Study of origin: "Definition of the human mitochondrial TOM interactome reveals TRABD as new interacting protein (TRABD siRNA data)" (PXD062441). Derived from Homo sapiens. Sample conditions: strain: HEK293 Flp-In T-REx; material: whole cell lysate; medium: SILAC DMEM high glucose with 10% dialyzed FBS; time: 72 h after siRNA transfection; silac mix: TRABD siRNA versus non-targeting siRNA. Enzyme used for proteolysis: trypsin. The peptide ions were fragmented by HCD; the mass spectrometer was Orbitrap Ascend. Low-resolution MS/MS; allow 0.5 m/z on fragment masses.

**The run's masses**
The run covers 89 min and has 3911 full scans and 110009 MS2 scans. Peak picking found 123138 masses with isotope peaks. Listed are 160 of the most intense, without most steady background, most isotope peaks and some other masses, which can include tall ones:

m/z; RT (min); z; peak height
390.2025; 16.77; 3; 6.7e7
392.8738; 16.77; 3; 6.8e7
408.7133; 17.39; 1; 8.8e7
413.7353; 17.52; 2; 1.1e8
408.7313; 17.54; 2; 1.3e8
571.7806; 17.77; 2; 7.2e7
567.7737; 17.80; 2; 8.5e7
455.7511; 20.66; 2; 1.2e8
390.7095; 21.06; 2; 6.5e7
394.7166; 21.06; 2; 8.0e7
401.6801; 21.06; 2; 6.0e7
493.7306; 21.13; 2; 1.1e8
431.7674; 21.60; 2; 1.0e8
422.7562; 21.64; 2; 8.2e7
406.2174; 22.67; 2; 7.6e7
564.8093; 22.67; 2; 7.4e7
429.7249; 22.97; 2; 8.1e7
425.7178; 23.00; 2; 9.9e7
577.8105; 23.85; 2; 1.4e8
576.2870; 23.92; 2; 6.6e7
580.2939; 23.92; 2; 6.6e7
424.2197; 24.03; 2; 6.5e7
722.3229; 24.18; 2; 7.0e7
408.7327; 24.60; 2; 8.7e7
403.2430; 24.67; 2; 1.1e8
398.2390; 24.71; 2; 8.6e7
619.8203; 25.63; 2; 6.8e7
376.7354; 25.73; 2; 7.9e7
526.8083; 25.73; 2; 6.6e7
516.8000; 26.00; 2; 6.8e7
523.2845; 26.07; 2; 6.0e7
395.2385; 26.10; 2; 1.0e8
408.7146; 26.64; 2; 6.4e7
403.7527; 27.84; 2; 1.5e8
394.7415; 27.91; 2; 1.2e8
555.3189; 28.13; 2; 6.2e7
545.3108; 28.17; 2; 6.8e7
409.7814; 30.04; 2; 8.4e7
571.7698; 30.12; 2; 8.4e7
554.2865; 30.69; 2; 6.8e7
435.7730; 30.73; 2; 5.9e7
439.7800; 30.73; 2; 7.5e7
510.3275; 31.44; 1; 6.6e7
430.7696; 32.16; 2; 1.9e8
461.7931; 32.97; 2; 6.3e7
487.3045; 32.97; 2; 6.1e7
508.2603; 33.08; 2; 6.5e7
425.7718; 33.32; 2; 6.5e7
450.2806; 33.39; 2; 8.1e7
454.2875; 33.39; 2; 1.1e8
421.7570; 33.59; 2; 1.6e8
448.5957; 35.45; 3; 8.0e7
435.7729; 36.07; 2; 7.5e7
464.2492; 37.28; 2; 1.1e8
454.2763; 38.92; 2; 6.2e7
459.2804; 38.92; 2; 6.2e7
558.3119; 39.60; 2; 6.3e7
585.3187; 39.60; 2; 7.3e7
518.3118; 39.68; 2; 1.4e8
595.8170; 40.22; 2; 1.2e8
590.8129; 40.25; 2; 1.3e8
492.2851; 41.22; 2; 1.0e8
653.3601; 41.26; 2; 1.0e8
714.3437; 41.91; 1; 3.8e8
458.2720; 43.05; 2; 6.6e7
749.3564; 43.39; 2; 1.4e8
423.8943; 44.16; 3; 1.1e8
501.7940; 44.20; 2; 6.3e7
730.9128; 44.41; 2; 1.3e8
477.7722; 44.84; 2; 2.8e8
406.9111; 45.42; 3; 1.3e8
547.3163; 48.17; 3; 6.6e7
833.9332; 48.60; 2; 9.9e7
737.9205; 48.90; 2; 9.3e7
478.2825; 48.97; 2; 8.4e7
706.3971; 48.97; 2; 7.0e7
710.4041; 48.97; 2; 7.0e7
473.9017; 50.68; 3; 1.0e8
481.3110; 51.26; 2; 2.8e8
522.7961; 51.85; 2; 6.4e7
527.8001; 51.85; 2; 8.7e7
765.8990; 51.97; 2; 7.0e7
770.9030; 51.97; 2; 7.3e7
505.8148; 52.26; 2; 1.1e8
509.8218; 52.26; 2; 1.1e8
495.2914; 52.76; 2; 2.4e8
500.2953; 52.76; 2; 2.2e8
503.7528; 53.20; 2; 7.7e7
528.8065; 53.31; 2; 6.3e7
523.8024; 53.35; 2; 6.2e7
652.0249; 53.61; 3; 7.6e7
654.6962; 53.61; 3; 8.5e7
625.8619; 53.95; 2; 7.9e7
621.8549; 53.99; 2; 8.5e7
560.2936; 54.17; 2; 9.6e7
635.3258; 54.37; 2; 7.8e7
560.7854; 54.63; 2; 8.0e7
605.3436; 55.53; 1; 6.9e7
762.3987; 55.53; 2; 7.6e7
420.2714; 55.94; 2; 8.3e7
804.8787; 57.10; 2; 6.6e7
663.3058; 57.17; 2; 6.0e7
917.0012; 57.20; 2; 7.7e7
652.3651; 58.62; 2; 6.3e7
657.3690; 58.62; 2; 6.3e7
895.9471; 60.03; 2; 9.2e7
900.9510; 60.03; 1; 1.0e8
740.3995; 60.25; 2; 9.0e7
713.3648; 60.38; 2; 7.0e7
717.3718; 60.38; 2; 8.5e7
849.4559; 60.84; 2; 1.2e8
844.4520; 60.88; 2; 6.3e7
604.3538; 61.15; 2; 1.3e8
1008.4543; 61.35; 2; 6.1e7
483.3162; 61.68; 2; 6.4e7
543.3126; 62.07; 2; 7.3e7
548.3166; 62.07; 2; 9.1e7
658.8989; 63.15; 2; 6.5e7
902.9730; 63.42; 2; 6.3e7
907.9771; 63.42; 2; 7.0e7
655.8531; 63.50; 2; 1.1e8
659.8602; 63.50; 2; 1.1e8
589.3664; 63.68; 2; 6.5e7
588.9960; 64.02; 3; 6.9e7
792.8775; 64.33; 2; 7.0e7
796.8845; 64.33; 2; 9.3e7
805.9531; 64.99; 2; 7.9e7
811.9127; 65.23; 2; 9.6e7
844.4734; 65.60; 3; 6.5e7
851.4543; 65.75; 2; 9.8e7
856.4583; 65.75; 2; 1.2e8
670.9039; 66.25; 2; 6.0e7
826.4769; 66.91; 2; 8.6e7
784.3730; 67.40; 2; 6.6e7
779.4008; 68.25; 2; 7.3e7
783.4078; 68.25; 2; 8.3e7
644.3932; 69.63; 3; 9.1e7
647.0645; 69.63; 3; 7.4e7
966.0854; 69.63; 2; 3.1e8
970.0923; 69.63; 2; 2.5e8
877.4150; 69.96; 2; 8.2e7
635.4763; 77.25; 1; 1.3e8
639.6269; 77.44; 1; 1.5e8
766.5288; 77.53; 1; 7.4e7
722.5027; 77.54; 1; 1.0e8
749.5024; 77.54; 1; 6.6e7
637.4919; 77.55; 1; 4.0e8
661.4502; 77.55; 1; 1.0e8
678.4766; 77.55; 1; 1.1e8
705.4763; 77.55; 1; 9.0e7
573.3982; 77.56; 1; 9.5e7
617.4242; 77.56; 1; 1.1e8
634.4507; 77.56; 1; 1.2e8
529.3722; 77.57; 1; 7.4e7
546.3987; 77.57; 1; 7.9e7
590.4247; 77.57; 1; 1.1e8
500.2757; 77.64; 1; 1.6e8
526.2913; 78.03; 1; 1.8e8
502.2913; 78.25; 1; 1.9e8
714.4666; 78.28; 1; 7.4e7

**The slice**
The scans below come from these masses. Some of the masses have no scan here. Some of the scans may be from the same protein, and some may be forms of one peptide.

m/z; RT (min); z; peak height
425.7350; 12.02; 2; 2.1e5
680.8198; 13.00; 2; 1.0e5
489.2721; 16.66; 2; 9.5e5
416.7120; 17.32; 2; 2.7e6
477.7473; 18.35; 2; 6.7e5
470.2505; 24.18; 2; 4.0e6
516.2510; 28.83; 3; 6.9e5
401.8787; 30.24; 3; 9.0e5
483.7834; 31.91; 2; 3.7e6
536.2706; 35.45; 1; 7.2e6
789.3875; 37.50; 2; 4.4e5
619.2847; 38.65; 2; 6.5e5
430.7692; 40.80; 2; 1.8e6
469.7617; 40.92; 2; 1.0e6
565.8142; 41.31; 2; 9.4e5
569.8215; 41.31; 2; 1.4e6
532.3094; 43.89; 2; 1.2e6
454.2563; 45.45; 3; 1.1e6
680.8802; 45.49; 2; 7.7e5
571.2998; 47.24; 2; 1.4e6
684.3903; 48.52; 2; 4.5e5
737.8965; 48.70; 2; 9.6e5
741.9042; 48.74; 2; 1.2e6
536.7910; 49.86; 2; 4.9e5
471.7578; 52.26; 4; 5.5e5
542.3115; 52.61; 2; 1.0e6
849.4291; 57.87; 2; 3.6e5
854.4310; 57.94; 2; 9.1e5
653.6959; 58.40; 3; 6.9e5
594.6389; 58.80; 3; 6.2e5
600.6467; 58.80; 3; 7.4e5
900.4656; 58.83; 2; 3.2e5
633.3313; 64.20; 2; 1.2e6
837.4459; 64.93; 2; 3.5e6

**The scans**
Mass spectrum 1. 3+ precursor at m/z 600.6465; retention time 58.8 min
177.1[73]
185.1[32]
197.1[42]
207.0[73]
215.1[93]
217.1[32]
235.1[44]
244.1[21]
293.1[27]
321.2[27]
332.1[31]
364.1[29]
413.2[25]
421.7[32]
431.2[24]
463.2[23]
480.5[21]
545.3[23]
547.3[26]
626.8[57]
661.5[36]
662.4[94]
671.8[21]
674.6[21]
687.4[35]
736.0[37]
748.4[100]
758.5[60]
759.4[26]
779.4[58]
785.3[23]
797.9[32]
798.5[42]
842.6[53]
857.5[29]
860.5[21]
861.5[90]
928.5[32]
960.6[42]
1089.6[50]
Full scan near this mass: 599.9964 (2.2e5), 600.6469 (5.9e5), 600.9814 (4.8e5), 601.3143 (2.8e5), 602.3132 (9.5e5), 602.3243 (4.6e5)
Candidates, best first:
1) EISFAYEVLSNPEK[Label:13C(6)15N(2)]R[Label:13C(6)15N(4)] (high, 99%)
Source protein: DnaJ homolog subfamily A member 2 (DNAJA2, O60884)
Peak annotations: y6 = 748.4 | y11 2+ = 662.4 | a2 = 215.1 | y7 = 861.5 | y13 2+ = 779.4 | y10 2+ = 626.8 | y9 = 1089.6 | y8 = 960.6 | y12 2+ = 736.0 | y5 = 661.5 | y1 = 185.1 | y9 3+ = 364.1 | y2 = 321.2 | y4 = 547.3 | y7 2+ = 431.2 | y9 2+ = 545.3

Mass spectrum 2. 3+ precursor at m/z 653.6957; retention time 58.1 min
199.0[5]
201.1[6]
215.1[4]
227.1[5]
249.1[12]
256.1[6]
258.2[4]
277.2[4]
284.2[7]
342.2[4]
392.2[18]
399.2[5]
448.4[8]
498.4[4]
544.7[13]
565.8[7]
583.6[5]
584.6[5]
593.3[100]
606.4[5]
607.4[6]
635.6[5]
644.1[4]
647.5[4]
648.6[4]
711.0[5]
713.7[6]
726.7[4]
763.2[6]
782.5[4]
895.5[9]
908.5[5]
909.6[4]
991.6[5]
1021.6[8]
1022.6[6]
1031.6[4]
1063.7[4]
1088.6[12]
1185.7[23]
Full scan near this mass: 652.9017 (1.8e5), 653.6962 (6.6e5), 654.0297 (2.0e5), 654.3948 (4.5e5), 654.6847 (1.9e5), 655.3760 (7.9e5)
Candidates, best first:
1) LYDILGVPPGASENELK[Label:13C(6)15N(2)]K[Label:13C(6)15N(2)] (fairly high, 90%)
Source protein: DnaJ homolog subfamily A member 2 (DNAJA2, O60884)
Peak annotations: y11 2+ = 593.3 | y11 = 1185.7 | b3 = 392.2 | y10 2+ = 544.7 | a2 = 249.1 | y10 = 1088.6 | y9 = 991.6 | b2 = 277.2 | y5 = 647.5

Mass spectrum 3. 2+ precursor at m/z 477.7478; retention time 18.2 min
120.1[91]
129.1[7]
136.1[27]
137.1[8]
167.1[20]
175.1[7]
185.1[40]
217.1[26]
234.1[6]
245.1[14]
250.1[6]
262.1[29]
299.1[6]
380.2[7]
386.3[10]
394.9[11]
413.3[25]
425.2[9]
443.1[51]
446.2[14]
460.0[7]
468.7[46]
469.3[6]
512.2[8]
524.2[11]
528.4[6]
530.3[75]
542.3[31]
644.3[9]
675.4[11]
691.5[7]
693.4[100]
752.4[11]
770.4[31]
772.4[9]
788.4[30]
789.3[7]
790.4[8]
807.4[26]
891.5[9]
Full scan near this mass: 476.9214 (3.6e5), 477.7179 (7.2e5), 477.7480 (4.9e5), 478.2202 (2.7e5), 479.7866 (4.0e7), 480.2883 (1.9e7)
Candidates, best first:
1) R[Label:13C(6)15N(4)]PYDLDR[Label:13C(6)15N(4)] (high, 99%)
Source protein: Scaffold attachment factor B1 (SAFB, Q15424) (or a close relative)
Peak annotations: precursor-H2O 2+ = 468.7 | y1 = 185.1 | b6 = 770.4 | b4 = 542.3 | y6 = 788.4 | imm(Y) = 136.1 | y3 = 413.3 | y1-H2O = 167.1 | b6-H2O = 752.4 | b4-H2O = 524.2 | y6 2+ = 394.9 | y5 = 691.5 | y6 isotope = 789.3 | y4 = 528.4

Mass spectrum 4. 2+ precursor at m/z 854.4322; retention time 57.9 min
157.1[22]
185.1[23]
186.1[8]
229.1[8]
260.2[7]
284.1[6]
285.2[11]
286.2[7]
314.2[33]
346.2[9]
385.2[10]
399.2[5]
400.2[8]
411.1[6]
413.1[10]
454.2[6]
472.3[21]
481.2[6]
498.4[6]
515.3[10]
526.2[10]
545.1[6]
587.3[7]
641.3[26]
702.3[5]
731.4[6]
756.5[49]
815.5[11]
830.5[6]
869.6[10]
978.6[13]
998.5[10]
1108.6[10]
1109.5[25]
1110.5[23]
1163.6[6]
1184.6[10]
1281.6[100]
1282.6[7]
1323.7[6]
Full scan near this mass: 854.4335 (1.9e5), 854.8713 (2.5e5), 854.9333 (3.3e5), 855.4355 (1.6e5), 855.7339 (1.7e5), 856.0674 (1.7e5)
Candidates, best first:
1) ALEIPGEELPGVC[Carbamidomethyl]SAR[Label:13C(6)15N(4)] (fairly high, 90%)
Source protein: NADPH:adrenodoxin oxidoreductase, mitochondrial (FDXR, P22570)
Peak annotations: y12 = 1281.6 | y7 = 756.5 | b3 = 314.2 | y12 2+ or y6-H2O = 641.3 | y10-H2O = 1109.5 | y1 or b2 = 185.1 | a2 = 157.1 | y8 = 869.6 | y9 = 998.5 | y11 = 1184.6 | y12 isotope = 1282.6 | a4 = 399.2

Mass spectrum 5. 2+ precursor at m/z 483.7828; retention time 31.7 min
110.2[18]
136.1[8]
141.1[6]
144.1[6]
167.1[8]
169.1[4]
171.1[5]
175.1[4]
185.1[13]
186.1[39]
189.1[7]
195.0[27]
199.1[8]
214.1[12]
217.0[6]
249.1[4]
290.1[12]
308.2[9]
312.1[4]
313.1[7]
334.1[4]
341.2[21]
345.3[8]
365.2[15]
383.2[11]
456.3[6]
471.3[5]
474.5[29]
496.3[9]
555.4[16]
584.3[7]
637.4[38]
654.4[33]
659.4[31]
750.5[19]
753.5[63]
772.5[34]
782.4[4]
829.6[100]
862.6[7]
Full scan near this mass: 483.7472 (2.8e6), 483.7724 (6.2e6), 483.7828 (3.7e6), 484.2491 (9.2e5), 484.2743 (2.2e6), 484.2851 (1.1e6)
Candidates, best first:
1) NVVVVDGVR[Label:13C(6)15N(4)] (high, 99%)
Source protein: Trifunctional enzyme subunit beta, mitochondrial (HADHB, P55084)
Peak annotations: y7 = 753.5 | a2 = 186.1 | y6-NH3 = 637.4 | y6 = 654.4 | y3 = 341.2 | y5 = 555.4 | y1 = 185.1 | b2 = 214.1 | y1-H2O = 167.1 | b3 = 313.1 | y4 = 456.3 | b8 = 782.4

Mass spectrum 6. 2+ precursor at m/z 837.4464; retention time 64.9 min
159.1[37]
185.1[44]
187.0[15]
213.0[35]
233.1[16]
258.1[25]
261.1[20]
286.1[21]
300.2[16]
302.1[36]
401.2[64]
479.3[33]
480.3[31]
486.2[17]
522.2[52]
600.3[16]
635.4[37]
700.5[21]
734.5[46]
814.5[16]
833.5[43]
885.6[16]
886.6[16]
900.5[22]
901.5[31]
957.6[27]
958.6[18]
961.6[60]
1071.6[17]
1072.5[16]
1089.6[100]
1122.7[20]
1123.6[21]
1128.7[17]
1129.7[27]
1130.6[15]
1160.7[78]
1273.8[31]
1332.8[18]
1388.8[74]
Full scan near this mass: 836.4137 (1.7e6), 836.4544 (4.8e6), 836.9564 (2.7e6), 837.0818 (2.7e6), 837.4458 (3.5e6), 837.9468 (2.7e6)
Candidates, best first:
1) VWDLAQQVVLSSYR[Label:13C(6)15N(4)] (high, 99%)
Source protein: Methylosome protein WDR77 (WDR77, Q9BQA1)
Peak annotations: y9 = 1089.6 | y10 = 1160.7 | y12 = 1388.8 | b3 = 401.2 | y8 = 961.6 | y4 = 522.2 | y6 = 734.5 | y1 = 185.1 | y7 = 833.5 | y5 = 635.4 | imm(W) = 159.1 | y11 = 1273.8 | a2 = 258.1 | b2 = 286.1 | y9-H2O = 1071.6

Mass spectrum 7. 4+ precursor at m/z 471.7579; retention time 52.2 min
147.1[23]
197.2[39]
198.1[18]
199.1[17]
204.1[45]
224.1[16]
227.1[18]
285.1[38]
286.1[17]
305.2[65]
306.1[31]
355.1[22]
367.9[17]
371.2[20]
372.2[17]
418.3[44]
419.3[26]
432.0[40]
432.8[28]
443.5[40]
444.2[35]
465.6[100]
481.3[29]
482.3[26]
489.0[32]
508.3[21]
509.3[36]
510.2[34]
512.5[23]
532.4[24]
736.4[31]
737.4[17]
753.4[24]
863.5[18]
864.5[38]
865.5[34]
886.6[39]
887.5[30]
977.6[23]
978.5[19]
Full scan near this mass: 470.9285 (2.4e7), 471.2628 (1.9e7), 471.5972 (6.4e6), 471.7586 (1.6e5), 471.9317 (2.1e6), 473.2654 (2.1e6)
Candidates, best first:
1) RM[Oxidation]ETTTTALKTTTTALK (medium, 65%)
2) FLSAIVSSVDKIPYGMR picked at isotope +1 (very low, 15%)
Another sequence also explains some of the peaks.
Source protein: Mucin-16 (MUC16, Q8WXI7), if the peptide is right
Peak annotations for the leading candidate: y16 2+ = 864.5 | y9 2+ = 489.0 | b6 = 736.4 | y8 2+ = 432.8 | y1 = 147.1 | y8 = 863.5 | b6 isotope = 737.4

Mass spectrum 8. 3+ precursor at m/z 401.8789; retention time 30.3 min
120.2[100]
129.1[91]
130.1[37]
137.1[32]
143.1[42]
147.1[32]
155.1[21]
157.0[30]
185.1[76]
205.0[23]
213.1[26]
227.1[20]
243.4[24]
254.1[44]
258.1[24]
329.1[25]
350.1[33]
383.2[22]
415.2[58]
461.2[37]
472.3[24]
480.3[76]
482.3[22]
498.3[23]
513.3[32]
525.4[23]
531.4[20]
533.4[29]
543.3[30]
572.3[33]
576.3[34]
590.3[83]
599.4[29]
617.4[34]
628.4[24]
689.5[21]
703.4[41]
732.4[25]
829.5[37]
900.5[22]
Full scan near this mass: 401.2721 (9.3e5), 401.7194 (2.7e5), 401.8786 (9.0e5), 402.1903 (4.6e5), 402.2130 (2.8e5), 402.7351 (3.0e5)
Candidates, best first:
1) FGVAPDHPEVK[Label:13C(6)15N(2)] (high, 99%)
Source protein: NADPH:adrenodoxin oxidoreductase, mitochondrial (FDXR, P22570)
Peak annotations: imm(F) = 120.2 | y4 = 480.3 | y7 2+ = 415.2 | y2 = 254.1 | y7 = 829.5 | y5 = 617.4 | y1-H2O = 137.1 | y6 = 732.4 | b5 = 472.3 | b2 = 205.0 | b10 2+ = 525.4 | y8 = 900.5 | y3 = 383.2 | y1 = 155.1

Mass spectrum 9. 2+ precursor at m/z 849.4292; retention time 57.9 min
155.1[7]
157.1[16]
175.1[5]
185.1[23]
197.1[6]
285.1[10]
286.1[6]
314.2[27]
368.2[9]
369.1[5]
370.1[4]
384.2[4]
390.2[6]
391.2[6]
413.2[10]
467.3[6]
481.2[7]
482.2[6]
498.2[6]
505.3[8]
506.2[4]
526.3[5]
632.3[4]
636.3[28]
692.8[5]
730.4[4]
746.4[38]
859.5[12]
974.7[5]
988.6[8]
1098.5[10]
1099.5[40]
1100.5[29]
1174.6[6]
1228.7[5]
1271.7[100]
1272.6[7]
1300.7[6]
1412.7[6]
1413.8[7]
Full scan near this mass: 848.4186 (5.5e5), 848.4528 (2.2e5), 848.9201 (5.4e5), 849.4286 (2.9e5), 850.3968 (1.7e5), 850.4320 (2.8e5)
Compared with scan 4, the neutral mass is about 10.01 Da lighter. Recurring here: scan 4's b3. Shifted by that mass: that scan's y7 to 746.4, y8 to 859.5, y9 to 988.6, y11 to 1174.6, y12 to 1271.7.
Candidates, best first:
1) ALEIPGEELPGVC[Carbamidomethyl]SAR (high, 99%)
Source protein: NADPH:adrenodoxin oxidoreductase, mitochondrial (FDXR, P22570)
Peak annotations: y12 = 1271.7 | y10-H2O = 1099.5 | y7 = 746.4 | y12 2+ = 636.3 | b3 = 314.2 | b2 = 185.1 | a2 or y1-H2O = 157.1 | y8 = 859.5 | y9 = 988.6 | y12 isotope = 1272.6 | y11 = 1174.6 | y13 2+ = 692.8 | y1 = 175.1 | y6-NH3 = 632.3

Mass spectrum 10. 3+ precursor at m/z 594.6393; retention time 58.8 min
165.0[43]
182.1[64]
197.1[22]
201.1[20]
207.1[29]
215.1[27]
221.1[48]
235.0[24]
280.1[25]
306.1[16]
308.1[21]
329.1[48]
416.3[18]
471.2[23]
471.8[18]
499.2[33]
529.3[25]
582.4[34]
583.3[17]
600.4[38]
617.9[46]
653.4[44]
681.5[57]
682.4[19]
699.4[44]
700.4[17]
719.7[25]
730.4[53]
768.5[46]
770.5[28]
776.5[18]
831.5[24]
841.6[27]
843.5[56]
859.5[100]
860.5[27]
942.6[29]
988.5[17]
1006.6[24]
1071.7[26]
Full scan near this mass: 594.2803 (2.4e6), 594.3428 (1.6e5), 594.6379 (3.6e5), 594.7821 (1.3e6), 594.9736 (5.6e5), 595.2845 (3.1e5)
Against scan 1, this peptide measures about 18.02 Da lighter. Shifted by that mass: that scan's y4 to 529.3, y6 to 730.4, y7 to 843.5, y8 to 942.6, y9 to 1071.7.
Candidates, best first:
1) EISFAYEVLSNPEKR (high, 99%)
Source protein: DnaJ homolog subfamily A member 2 (DNAJA2, O60884)
Peak annotations: y7 = 843.5 | y6 = 730.4 | y10 2+ = 617.9 | y11 2+ = 653.4 | y8 = 942.6 | y13 2+ = 770.5 | a2 = 215.1 | y9 = 1071.7 | y4 = 529.3 | y8 2+ = 471.8

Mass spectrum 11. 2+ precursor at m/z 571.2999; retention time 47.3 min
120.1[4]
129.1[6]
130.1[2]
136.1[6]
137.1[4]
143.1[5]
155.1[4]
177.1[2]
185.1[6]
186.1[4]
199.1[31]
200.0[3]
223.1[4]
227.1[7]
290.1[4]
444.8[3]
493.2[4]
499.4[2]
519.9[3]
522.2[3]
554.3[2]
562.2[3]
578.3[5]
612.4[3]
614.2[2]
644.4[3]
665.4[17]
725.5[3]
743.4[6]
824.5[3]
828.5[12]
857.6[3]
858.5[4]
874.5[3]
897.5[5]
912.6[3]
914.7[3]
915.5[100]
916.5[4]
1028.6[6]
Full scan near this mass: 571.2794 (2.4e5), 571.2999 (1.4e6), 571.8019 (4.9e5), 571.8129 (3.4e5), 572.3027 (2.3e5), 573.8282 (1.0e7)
Candidates, best first:
1) LISYSYMVR[Label:13C(6)15N(4)] (high, 99%)
Source protein: Epoxide hydrolase 1 (EPHX1, P07099)
Peak annotations: y7 = 915.5 | a2 = 199.1 | y5 = 665.4 | y6 = 828.5 | b2 = 227.1 | y1 = 185.1 | imm(Y) = 136.1 | y8 = 1028.6 | y4 = 578.3 | y7-H2O = 897.5 | y7 isotope = 916.5 | b7 = 858.5

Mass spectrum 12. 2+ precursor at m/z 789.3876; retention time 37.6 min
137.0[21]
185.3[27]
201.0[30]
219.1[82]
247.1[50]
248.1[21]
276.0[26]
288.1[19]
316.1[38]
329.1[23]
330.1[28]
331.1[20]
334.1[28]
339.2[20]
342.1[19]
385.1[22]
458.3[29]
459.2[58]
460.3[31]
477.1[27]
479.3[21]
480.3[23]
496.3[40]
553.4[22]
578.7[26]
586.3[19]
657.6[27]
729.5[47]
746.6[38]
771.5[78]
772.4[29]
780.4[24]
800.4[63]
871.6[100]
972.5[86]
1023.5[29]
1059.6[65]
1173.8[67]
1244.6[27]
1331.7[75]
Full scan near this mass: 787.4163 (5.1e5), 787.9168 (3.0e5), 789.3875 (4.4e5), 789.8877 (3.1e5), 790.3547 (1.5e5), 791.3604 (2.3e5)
Candidates, best first:
1) VFSANSTAAC[Carbamidomethyl]TELAK[Label:13C(6)15N(2)] (high, 99%)
Source protein: Phosphoribosyl pyrophosphate synthase-associated protein 1 (PRPSAP1, Q14558)
Peak annotations: y8 = 871.6 | y9 = 972.5 | a2 = 219.1 | y13 = 1331.7 | y11 = 1173.8 | y10 = 1059.6 | y7 = 800.4 | b2 = 247.1 | y6 = 729.5 | b3-H2O = 316.1 | b3 = 334.1 | y12 = 1244.6 | y13-H2O 2+ = 657.6 | precursor-H2O 2+ = 780.4 | y3 = 339.2

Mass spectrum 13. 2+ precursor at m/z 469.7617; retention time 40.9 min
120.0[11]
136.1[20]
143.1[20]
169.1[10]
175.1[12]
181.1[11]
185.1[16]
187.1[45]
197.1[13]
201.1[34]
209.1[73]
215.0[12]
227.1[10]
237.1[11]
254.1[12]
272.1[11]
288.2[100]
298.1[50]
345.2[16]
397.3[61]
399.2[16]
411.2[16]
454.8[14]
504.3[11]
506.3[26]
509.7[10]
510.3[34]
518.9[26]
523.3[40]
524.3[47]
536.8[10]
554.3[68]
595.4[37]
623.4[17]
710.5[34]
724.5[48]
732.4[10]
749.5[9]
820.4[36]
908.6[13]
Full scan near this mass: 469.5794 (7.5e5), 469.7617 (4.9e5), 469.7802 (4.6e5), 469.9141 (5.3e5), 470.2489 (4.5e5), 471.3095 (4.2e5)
Candidates, best first:
1) DVTVPELR[Label:13C(6)15N(4)] (high, 99%)
Source protein: NADPH:adrenodoxin oxidoreductase, mitochondrial (FDXR, P22570)
Peak annotations: a3 = 288.2 | y2 or b3-H2O = 298.1 | y6 = 724.5 | y4 = 524.3 | a2 = 187.1 | y4-H2O = 506.3 | y5 = 623.4 | y1 = 185.1 | b2-H2O = 197.1 | b2 = 215.0

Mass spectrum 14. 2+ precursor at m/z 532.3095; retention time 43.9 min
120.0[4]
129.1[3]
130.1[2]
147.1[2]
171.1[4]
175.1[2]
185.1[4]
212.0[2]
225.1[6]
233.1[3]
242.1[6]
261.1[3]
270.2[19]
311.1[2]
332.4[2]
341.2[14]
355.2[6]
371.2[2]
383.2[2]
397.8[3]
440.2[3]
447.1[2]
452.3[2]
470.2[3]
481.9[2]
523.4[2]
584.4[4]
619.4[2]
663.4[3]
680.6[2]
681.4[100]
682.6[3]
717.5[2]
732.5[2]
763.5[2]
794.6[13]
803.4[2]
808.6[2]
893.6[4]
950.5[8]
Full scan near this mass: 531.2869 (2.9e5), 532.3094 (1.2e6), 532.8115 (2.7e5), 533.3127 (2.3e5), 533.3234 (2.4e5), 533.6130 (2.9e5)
Candidates, best first:
1) LGVIPNVEGR[Label:13C(6)15N(4)] (high, 99%)
Source protein: NADPH:adrenodoxin oxidoreductase, mitochondrial (FDXR, P22570)
Peak annotations: y6 = 681.4 | b3 = 270.2 | y6 2+ = 341.2 | y7 = 794.6 | y9 = 950.5 | y2-NH3 = 225.1 | y2 = 242.1 | a4 = 355.2 | y5 = 584.4 | y1 = 185.1 | y8 = 893.6 | b2 = 171.1 | y6-H2O = 663.4 | y4 = 470.2 | y7 2+ = 397.8 | y6 isotope = 682.6 | b4 = 383.2 | y3 = 371.2

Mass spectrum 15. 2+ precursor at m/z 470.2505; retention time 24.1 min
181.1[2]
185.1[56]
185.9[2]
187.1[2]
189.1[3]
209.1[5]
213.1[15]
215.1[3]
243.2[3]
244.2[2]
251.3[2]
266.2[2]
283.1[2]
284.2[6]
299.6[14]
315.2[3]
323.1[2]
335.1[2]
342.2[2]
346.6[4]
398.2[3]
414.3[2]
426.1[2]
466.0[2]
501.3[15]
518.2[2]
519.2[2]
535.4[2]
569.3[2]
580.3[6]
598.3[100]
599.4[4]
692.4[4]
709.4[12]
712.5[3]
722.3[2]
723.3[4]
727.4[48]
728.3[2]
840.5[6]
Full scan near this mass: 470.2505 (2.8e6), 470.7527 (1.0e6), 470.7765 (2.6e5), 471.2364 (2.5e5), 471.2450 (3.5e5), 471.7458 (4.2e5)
Candidates, best first:
1) VIEPGC[Carbamidomethyl]VR[Label:13C(6)15N(4)] (high, 99%)
Source protein: DnaJ homolog subfamily A member 2 (DNAJA2, O60884)
Peak annotations: y5 = 598.3 | y1 or a2 = 185.1 | y6 = 727.4 | b2 = 213.1 | y4 = 501.3 | y5 2+ = 299.6 | y6-H2O = 709.4 | y5-H2O = 580.3 | y2 = 284.2 | y7 = 840.5 | y5 isotope = 599.4 | b3 = 342.2 | y6 isotope = 728.3

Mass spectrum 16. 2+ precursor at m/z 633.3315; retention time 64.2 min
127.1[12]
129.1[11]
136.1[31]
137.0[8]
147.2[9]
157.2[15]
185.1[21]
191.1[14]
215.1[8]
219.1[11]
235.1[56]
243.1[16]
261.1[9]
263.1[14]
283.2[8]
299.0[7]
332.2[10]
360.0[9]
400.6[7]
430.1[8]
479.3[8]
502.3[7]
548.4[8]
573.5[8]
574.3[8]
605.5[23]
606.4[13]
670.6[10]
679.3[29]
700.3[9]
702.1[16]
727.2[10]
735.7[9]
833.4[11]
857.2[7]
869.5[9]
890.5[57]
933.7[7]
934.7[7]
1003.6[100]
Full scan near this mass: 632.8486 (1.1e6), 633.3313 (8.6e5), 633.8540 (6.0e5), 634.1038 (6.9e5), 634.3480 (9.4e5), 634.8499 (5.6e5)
Candidates, best first:
1) YVLGMQELFR[Label:13C(6)15N(4)] (high, 99%)
Source protein: THO complex subunit 3 (THOC3, Q96J01)
Peak annotations: y8 = 1003.6 | y7 = 890.5 | a2 = 235.1 | y1 = 185.1 | b2 = 263.1 | y6 = 833.4 | y2 = 332.2 | y4 = 574.3 | y8 2+ = 502.3

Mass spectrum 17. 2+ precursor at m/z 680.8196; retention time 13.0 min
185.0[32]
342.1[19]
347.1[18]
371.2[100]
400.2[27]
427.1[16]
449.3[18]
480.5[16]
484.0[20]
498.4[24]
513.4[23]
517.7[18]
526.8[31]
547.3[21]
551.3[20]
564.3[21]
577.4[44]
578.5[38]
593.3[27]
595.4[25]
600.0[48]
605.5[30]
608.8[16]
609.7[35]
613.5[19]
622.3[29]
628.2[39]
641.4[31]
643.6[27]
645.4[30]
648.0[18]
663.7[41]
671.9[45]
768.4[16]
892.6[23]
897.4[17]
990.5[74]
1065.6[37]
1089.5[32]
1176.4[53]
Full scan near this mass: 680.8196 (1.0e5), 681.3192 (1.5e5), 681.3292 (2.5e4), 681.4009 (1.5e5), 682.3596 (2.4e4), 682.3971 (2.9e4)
Candidates, best first:
1) R[Label:13C(6)15N(4)]EPAEQPGDGER[Label:13C(6)15N(4)] (medium, 65%)
Source protein: Scaffold attachment factor B1 (SAFB, Q15424) (or a close relative), if the peptide is right
Peak annotations: y3 = 371.2 | b9 = 990.5 | b11 = 1176.4 | precursor-H2O 2+ = 671.9 | y10 = 1065.6 | y1 = 185.0 | y6-H2O = 622.3 | b5 = 593.3 | y8 2+ = 449.3 | y8 = 897.4 | y7 = 768.4

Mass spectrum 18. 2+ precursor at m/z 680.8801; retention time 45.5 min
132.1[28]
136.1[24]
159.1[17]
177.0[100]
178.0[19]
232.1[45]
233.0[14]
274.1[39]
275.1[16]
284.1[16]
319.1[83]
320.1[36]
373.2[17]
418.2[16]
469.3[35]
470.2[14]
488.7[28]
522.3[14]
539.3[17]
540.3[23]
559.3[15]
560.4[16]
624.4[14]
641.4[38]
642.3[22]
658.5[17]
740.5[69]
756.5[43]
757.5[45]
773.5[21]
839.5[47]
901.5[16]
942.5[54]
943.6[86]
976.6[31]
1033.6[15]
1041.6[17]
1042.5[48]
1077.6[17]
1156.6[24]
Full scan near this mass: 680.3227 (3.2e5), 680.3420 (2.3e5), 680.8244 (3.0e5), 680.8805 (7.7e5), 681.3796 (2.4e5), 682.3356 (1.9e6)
Candidates, best first:
1) LGITHVLNAAEGR[Label:13C(6)15N(4)] (high, 99%)
Source protein: Dual specificity protein phosphatase 3 (DUSP3, P51452)
Peak annotations: y7 = 740.5 | y8 = 839.5 | y9 = 976.6 | y9 2+ = 488.7 | y10 2+ = 539.3 | y10 = 1077.6 | b9-H2O = 901.5 | b3 = 284.1 | b11 2+ = 560.4 | y12 2+ = 624.4 | b5 = 522.3

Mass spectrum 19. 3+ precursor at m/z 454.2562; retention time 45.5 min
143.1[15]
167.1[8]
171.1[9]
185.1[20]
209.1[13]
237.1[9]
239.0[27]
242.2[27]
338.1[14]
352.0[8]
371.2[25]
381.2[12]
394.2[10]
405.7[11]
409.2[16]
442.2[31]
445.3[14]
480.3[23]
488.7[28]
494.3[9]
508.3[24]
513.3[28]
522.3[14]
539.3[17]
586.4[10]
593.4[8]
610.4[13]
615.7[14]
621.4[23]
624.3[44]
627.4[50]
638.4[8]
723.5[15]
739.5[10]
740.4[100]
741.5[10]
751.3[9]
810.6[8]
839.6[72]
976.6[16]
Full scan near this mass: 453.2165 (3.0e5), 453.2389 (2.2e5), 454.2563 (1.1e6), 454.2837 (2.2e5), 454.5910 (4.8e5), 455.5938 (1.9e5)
Same neutral mass as scan 18, in a different charge state and at about the same time. The peaks in common include scan 18's b5, y7, y8, y9, y9 2+, y10 2+ and y12 2+.
Candidates, best first:
1) LGITHVLNAAEGR[Label:13C(6)15N(4)] (high, 99%)
Source protein: Dual specificity protein phosphatase 3 (DUSP3, P51452)
Peak annotations: y7 = 740.4 | y8 = 839.6 | y6 = 627.4 | y12 2+ = 624.3 | y4 = 442.2 | y9 2+ = 488.7 | y5 = 513.3 | y2 = 242.2 | y3 = 371.2 | b6 = 621.4 | y1 = 185.1 | y10 2+ = 539.3 | y9 = 976.6 | a2 = 143.1 | b5 = 522.3 | y6-NH3 = 610.4 | y7 isotope = 741.5 | a5 = 494.3 | b2 = 171.1 | y1-H2O = 167.1

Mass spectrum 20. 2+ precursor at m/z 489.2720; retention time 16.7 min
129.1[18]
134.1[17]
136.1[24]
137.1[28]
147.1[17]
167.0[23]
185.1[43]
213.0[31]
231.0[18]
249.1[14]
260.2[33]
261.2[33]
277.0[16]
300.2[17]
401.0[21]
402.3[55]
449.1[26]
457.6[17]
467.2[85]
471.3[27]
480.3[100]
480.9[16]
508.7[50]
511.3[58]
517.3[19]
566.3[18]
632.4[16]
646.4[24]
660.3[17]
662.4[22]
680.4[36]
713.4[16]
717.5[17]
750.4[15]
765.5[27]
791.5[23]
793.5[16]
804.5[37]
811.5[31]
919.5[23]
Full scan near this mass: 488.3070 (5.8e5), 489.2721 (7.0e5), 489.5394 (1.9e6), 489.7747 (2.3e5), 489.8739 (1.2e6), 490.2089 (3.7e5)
Candidates, best first:
1) R[Label:13C(6)15N(4)]GGADVNIR[Label:13C(6)15N(4)] (high, 99%)
Source protein: U1 small nuclear ribonucleoprotein 70 kDa (SNRNP70, P08621)
Peak annotations: precursor-H2O 2+ = 480.3 | b5 = 467.2 | y4 = 511.3 | y1 = 185.1 | b7 = 680.4 | y8 = 811.5 | b5-H2O = 449.1 | y1-H2O = 167.0 | b7-H2O = 662.4 | b6 = 566.3 | b8 = 793.5

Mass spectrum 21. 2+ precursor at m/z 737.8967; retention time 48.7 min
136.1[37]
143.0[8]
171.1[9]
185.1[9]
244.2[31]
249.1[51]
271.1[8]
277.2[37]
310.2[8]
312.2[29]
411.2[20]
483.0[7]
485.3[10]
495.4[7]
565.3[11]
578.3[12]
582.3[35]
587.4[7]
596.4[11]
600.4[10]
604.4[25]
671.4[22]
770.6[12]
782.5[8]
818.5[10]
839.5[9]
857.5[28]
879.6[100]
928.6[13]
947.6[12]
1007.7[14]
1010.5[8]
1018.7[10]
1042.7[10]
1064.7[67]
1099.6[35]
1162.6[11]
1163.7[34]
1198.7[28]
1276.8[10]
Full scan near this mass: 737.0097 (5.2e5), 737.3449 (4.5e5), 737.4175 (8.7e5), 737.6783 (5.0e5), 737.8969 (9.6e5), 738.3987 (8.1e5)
Candidates, best first:
1) IYVGNASVAQDIPK (high, 99%)
Source protein: Dual specificity protein phosphatase 3 (DUSP3, P51452)
Peak annotations: a2 = 249.1 | imm(Y) = 136.1 | b2 = 277.2 | y11 = 1099.6 | y5-H2O = 582.3 | y2 = 244.2 | y12 = 1198.7 | y8 = 857.5 | y6 = 671.4 | y9 = 928.6 | y7 = 770.6 | y5 or b6-H2O = 600.4 | y10 = 1042.7 | y8-H2O = 839.5

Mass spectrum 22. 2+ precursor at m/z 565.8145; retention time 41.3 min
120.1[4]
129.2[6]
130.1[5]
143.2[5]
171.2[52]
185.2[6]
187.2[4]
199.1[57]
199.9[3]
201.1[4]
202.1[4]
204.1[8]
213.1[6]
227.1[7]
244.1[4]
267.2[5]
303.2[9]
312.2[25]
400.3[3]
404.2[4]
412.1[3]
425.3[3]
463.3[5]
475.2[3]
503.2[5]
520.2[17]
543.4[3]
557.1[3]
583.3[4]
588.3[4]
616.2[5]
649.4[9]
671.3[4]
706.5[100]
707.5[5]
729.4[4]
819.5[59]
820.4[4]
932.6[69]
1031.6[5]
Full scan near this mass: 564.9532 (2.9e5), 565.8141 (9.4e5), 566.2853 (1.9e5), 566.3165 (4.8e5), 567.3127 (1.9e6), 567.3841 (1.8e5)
Candidates, best first:
1) VVLLGEGC[Carbamidomethyl]VGK (high, 99%)
Source protein: Ras-related protein Rab-21 (RAB21, Q9UL25)
Peak annotations: y7 = 706.5 | y9 = 932.6 | y8 = 819.5 | b2 = 199.1 | a2 = 171.2 | b3 = 312.2 | y5 = 520.2 | y3 = 303.2 | y6 = 649.4 | y2 = 204.1 | y1-H2O = 129.2 | y10 = 1031.6 | y4 = 463.3 | y7 isotope = 707.5 | y5-NH3 = 503.2 | y8 isotope = 820.4 | y2-NH3 = 187.2 | precursor-H2O 2+ = 557.1 | b4 = 425.3

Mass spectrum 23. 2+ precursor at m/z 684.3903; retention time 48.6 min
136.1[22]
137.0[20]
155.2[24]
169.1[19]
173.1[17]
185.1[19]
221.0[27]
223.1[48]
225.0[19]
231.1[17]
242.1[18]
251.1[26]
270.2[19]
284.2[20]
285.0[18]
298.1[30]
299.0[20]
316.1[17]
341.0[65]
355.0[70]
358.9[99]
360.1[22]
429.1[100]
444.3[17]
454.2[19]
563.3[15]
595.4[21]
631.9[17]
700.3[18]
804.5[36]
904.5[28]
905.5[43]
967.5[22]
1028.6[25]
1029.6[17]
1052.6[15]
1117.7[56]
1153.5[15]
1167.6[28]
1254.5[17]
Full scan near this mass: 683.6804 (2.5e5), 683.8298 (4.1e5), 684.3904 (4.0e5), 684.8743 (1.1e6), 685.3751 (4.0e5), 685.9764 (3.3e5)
Candidates, best first: unassigned

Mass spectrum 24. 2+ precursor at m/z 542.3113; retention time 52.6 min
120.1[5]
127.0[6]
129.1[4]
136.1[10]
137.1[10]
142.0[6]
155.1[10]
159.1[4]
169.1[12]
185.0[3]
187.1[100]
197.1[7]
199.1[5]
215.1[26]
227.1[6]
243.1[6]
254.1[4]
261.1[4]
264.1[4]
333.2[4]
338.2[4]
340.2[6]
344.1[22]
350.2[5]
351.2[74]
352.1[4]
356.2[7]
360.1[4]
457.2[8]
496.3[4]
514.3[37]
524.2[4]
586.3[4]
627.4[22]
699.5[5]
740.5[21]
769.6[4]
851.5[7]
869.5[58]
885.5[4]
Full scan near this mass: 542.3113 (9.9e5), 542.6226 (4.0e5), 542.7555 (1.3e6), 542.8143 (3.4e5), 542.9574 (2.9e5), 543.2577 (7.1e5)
Candidates, best first:
1) DVELLYPVK[Label:13C(6)15N(2)] (high, 99%)
Source protein: Epoxide hydrolase 1 (EPHX1, P07099)
Peak annotations: a2 = 187.1 | y3 = 351.2 | y7 = 869.5 | y4 = 514.3 | b2 = 215.1 | b3 = 344.1 | y5 = 627.4 | y6 = 740.5 | imm(Y) = 136.1 | y1 = 155.1 | b4 = 457.2 | y7-H2O = 851.5 | b2-H2O = 197.1 | y3 isotope = 352.1 | y2 = 254.1 | y4-H2O = 496.3 | y3-H2O = 333.2

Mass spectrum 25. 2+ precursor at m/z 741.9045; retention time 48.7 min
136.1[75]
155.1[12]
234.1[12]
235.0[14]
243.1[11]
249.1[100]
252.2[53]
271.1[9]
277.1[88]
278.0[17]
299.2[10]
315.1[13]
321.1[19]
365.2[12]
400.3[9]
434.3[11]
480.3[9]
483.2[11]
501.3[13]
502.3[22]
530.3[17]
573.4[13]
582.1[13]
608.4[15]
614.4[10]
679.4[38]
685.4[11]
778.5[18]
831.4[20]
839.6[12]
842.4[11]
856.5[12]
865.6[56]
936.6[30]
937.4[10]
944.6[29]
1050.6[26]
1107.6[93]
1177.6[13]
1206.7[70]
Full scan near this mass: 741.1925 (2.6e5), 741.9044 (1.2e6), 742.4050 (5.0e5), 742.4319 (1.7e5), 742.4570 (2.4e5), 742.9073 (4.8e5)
Relative to scan 21, this peptide measures about 8.02 Da heavier. Shared peaks include that scan's b2. Shifted by that mass: scan 21's y2 to 252.2, y6 to 679.4, y7 to 778.5, y8 to 865.6, y9 to 936.6.
Candidates, best first:
1) IYVGNASVAQDIPK[Label:13C(6)15N(2)] (high, 99%)
Source protein: Dual specificity protein phosphatase 3 (DUSP3, P51452)
Peak annotations: a2 = 249.1 | y11 = 1107.6 | b2 = 277.1 | imm(Y) = 136.1 | y12 = 1206.7 | y8 = 865.6 | y2 = 252.2 | y6 = 679.4 | y9 = 936.6 | y10 = 1050.6 | y7 = 778.5 | b5-NH3 = 530.3 | y5 = 608.4 | y1 = 155.1 | y3 = 365.2 | y2-H2O = 234.1 | y13 2+ = 685.4 | y9 isotope = 937.4 | y4 = 480.3

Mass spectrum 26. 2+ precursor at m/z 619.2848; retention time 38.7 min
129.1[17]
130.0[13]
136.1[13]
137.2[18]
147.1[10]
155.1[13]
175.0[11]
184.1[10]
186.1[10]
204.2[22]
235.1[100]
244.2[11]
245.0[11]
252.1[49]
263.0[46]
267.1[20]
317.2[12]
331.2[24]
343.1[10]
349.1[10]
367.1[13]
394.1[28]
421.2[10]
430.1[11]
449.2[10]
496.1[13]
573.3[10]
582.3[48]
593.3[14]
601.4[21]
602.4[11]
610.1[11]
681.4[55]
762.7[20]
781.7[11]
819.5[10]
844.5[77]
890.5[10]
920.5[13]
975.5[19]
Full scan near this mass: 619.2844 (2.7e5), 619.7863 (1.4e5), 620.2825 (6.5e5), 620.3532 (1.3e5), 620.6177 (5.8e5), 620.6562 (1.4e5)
Candidates, best first:
1) DFMYVSQDPK[Label:13C(6)15N(2)] (high, 99%)
Source protein: Trifunctional enzyme subunit beta, mitochondrial (HADHB, P55084)
Peak annotations: a2 = 235.1 | y7 = 844.5 | y6 = 681.4 | y2 = 252.1 | y5 = 582.3 | b2 = 263.0 | b3 = 394.1 | y8 = 975.5 | y1-H2O = 137.2 | y1 = 155.1 | y3 = 367.1 | imm(Y) = 136.1 | precursor-H2O 2+ = 610.1 | y3-H2O = 349.1

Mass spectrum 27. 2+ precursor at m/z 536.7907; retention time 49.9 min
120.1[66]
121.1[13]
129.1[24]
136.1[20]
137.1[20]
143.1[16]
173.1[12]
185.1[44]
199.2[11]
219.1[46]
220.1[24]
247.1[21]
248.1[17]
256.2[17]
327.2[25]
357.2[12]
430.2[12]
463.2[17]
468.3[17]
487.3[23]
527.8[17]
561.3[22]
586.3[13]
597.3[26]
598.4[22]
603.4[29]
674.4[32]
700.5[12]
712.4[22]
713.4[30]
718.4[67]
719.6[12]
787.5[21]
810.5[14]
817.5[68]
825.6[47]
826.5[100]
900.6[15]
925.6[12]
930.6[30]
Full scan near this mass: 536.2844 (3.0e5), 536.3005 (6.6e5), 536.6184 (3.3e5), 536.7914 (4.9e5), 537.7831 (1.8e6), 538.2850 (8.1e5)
Candidates, best first:
1) AALVDYLDGK[Label:13C(6)15N(2)] (high, 99%)
Source protein: Superkiller complex protein 3 (SKIC3, Q6PGP7)
Peak annotations: y7 = 817.5 | y6 = 718.4 | y8 = 930.6 | y5 = 603.4 | y3 = 327.2 | imm(Y) = 136.1 | precursor-H2O 2+ = 527.8 | b3 = 256.2 | b2 = 143.1 | b9-H2O = 900.6 | y6 isotope = 719.6

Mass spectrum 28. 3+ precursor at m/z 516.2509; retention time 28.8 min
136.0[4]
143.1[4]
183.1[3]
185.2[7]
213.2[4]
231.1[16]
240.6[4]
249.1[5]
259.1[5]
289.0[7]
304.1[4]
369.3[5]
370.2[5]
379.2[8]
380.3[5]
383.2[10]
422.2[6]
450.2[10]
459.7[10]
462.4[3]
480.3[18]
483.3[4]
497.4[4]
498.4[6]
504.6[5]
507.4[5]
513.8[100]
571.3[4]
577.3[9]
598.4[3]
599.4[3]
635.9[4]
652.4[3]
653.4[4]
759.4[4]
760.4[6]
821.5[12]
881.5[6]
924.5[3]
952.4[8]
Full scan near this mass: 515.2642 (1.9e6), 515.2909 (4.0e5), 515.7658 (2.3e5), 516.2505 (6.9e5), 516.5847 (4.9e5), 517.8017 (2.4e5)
Candidates, best first:
1) EFEDPR[Label:13C(6)15N(4)]DAPPPTR[Label:13C(6)15N(4)] (high, 99%)
Source protein: U1 small nuclear ribonucleoprotein 70 kDa (SNRNP70, P08621)
Peak annotations: y9 2+ = 513.8 | y4 = 480.3 | b7 2+ = 450.2 | y3 = 383.2 | y5 = 577.3 | b8-H2O = 952.4 | y1 = 185.2 | b7-H2O = 881.5 | a2 = 249.1 | b2-H2O = 259.1 | y11 2+ = 635.9 | y10 2+ = 571.3

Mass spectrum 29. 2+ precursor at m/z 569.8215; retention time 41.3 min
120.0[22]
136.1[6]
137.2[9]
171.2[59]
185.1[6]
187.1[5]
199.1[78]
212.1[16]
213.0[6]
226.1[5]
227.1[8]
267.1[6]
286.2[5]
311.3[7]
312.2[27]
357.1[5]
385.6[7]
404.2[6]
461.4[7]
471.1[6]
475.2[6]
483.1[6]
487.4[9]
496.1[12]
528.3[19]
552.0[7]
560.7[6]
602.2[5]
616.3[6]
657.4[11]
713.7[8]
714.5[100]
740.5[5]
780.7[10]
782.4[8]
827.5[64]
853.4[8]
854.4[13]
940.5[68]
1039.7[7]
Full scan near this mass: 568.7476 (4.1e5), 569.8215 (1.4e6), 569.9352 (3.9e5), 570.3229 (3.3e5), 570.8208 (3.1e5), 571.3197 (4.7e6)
Relative to scan 22, this peptide measures about 8.01 Da heavier. The peaks in common include that scan's b2 and b3. Shifted by that mass: that scan's y2 to 212.1, y3 to 311.3, y5 to 528.3, y6 to 657.4, y7 to 714.5.
Candidates, best first:
1) VVLLGEGC[Carbamidomethyl]VGK[Label:13C(6)15N(2)] (high, 99%)
Source protein: Ras-related protein Rab-21 (RAB21, Q9UL25)
Peak annotations: y7 = 714.5 | b2 = 199.1 | y9 = 940.5 | y8 = 827.5 | a2 = 171.2 | b3 = 312.2 | y5 = 528.3 | y2 = 212.1 | y6 = 657.4 | y1-H2O = 137.2 | y3 = 311.3 | y10 = 1039.7

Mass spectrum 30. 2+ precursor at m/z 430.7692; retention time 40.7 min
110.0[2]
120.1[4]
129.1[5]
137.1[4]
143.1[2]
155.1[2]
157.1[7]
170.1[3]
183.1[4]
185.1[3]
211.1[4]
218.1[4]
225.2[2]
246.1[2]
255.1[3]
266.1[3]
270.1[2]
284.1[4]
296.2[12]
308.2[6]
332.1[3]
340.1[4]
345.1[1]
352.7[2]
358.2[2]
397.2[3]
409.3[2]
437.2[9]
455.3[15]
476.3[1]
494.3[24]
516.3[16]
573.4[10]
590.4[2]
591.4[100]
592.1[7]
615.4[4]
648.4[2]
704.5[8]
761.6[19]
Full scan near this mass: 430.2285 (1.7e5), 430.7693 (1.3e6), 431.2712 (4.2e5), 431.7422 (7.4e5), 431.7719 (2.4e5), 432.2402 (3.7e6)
Candidates, best first:
1) VGLPPLEK[Label:13C(6)15N(2)] (high, 99%)
Source protein: Trifunctional enzyme subunit beta, mitochondrial (HADHB, P55084)
Peak annotations: y5 = 591.4 | y4 = 494.3 | y7 = 761.6 | y5 2+ = 296.2 | y5-H2O = 573.4 | y6 = 704.5 | b2 = 157.1 | a2 = 129.1 | y1-H2O = 137.1 | y2 = 284.1 | y3 = 397.2 | y2-H2O = 266.1 | b3 = 270.1 | y1 = 155.1 | y4-H2O = 476.3

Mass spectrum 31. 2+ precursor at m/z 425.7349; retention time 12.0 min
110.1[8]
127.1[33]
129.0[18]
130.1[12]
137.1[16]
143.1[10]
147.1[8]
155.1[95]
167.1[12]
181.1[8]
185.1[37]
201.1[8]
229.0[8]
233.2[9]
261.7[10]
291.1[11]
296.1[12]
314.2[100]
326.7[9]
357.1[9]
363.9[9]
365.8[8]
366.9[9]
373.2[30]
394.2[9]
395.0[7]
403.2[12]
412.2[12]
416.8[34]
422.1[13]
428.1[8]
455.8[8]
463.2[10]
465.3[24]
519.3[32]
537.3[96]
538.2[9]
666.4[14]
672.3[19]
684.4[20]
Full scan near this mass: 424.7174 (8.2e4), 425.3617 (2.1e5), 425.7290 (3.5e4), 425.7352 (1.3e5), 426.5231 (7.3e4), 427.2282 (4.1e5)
Candidates, best first:
1) R[Label:13C(6)15N(4)]AALDER[Label:13C(6)15N(4)] (high, 99%)
Source protein: Scaffold attachment factor B1 (SAFB, Q15424)
Peak annotations: y2 = 314.2 | b5 = 537.3 | y1 = 185.1 | precursor-H2O 2+ = 416.8 | b5-H2O = 519.3 | y6 = 684.4 | b6 = 666.4 | y3-NH3 = 412.2 | y1-H2O = 167.1 | y2-H2O = 296.1 | b5 isotope = 538.2

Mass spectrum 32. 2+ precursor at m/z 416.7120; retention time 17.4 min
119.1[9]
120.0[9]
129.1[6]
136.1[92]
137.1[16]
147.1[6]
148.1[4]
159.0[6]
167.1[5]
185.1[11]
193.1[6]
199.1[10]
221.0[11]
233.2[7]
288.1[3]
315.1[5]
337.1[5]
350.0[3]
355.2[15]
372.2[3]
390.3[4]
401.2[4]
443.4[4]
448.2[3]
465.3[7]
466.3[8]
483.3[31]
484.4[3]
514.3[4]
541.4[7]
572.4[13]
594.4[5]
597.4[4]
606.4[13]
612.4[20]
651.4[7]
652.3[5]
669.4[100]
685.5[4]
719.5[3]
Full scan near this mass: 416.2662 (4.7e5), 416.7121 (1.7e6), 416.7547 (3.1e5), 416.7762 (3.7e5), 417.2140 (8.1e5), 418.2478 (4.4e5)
Candidates, best first:
1) YGEQGLR[Label:13C(6)15N(4)] (high, 99%)
Source protein: DnaJ homolog subfamily A member 2 (DNAJA2, O60884)
Peak annotations: y6 = 669.4 | y4 = 483.3 | y5 = 612.4 | y3 = 355.2 | y1 = 185.1 | b2 = 221.0 | y4-NH3 = 466.3 | y6-H2O = 651.4 | y4-H2O = 465.3 | a2 = 193.1 | y5-H2O = 594.4 | y1-H2O = 167.1 | y4 isotope = 484.4 | b3 = 350.0

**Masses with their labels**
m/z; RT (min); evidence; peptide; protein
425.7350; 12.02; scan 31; R[Label:13C(6)15N(4)]AALDER[Label:13C(6)15N(4)]; SAFB
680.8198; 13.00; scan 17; R[Label:13C(6)15N(4)]EPAEQPGDGER[Label:13C(6)15N(4)] (uncertain); SAFB (or a close relative), if the peptide is right
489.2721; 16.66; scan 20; R[Label:13C(6)15N(4)]GGADVNIR[Label:13C(6)15N(4)]; SNRNP70
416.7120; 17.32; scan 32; YGEQGLR[Label:13C(6)15N(4)]; DNAJA2
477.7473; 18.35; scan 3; R[Label:13C(6)15N(4)]PYDLDR[Label:13C(6)15N(4)]; SAFB (or a close relative)
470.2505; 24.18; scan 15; VIEPGC[Carbamidomethyl]VR[Label:13C(6)15N(4)]; DNAJA2
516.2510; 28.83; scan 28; EFEDPR[Label:13C(6)15N(4)]DAPPPTR[Label:13C(6)15N(4)]; SNRNP70
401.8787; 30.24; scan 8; FGVAPDHPEVK[Label:13C(6)15N(2)]; FDXR
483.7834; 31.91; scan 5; NVVVVDGVR[Label:13C(6)15N(4)]; HADHB
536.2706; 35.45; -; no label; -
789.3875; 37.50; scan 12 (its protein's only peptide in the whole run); VFSANSTAAC[Carbamidomethyl]TELAK[Label:13C(6)15N(2)]; PRPSAP1 (rests on one peptide)
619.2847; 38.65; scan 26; DFMYVSQDPK[Label:13C(6)15N(2)]; HADHB
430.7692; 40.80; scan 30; VGLPPLEK[Label:13C(6)15N(2)]; HADHB
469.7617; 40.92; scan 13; DVTVPELR[Label:13C(6)15N(4)]; FDXR
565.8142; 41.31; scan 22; VVLLGEGC[Carbamidomethyl]VGK; RAB21
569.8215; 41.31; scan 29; VVLLGEGC[Carbamidomethyl]VGK[Label:13C(6)15N(2)]; RAB21
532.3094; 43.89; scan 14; LGVIPNVEGR[Label:13C(6)15N(4)]; FDXR
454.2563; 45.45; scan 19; LGITHVLNAAEGR[Label:13C(6)15N(4)]; DUSP3
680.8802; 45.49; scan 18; LGITHVLNAAEGR[Label:13C(6)15N(4)]; DUSP3
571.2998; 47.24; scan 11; LISYSYMVR[Label:13C(6)15N(4)]; EPHX1
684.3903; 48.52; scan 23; no label; -
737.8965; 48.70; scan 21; IYVGNASVAQDIPK; DUSP3
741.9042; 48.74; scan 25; IYVGNASVAQDIPK[Label:13C(6)15N(2)]; DUSP3
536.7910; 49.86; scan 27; AALVDYLDGK[Label:13C(6)15N(2)]; SKIC3
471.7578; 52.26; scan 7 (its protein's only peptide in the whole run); RM[Oxidation]ETTTTALKTTTTALK (uncertain); MUC16, if the peptide is right (rests on one peptide)
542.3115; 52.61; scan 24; DVELLYPVK[Label:13C(6)15N(2)]; EPHX1
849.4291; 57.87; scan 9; ALEIPGEELPGVC[Carbamidomethyl]SAR; FDXR
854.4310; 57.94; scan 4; ALEIPGEELPGVC[Carbamidomethyl]SAR[Label:13C(6)15N(4)]; FDXR
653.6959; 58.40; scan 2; LYDILGVPPGASENELK[Label:13C(6)15N(2)]K[Label:13C(6)15N(2)]; DNAJA2
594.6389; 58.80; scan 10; EISFAYEVLSNPEKR; DNAJA2
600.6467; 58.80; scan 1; EISFAYEVLSNPEK[Label:13C(6)15N(2)]R[Label:13C(6)15N(4)]; DNAJA2
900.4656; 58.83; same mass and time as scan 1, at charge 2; EISFAYEVLSNPEK[Label:13C(6)15N(2)]R[Label:13C(6)15N(4)]; DNAJA2
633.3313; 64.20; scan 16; YVLGMQELFR[Label:13C(6)15N(4)]; THOC3
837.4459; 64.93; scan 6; VWDLAQQVVLSSYR[Label:13C(6)15N(4)]; WDR77

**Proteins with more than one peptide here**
- Scans 1, 2, 10, 15 and 32: 4 peptides of DnaJ homolog subfamily A member 2 (DNAJA2, O60884). These scans cover residues 9-26, 49-63, 69-75 and 303-310 of its 412 residues.
- Scans 3 and 31: 2 peptides of Scaffold attachment factor B1 (SAFB, Q15424). These scans cover residues 712-718 and 729-735 of its 915 residues. 1 of the peptides could also come from a close relative. Scan 17 may belong here too.
- Scans 4, 8, 9, 13 and 14: 4 peptides of NADPH:adrenodoxin oxidoreductase, mitochondrial (FDXR, P22570). These scans cover residues 80-90, 116-123, 140-155 and 377-386 of its 491 residues.
- Scans 5, 26 and 30: 3 peptides of Trifunctional enzyme subunit beta, mitochondrial (HADHB, P55084). These scans cover residues 53-61, 339-348 and 409-416 of its 474 residues.
- Scans 11 and 24: 2 peptides of Epoxide hydrolase 1 (EPHX1, P07099). These scans cover residues 278-286 and 420-428 of its 455 residues.
- Scans 18, 19, 21 and 25: 2 peptides of Dual specificity protein phosphatase 3 (DUSP3, P51452). These scans cover residues 37-50 and 54-66 of its 185 residues.
- Scans 20 and 28: 2 peptides of U1 small nuclear ribonucleoprotein 70 kDa (SNRNP70, P08621). These scans cover residues 47-59 and 201-209 of its 437 residues.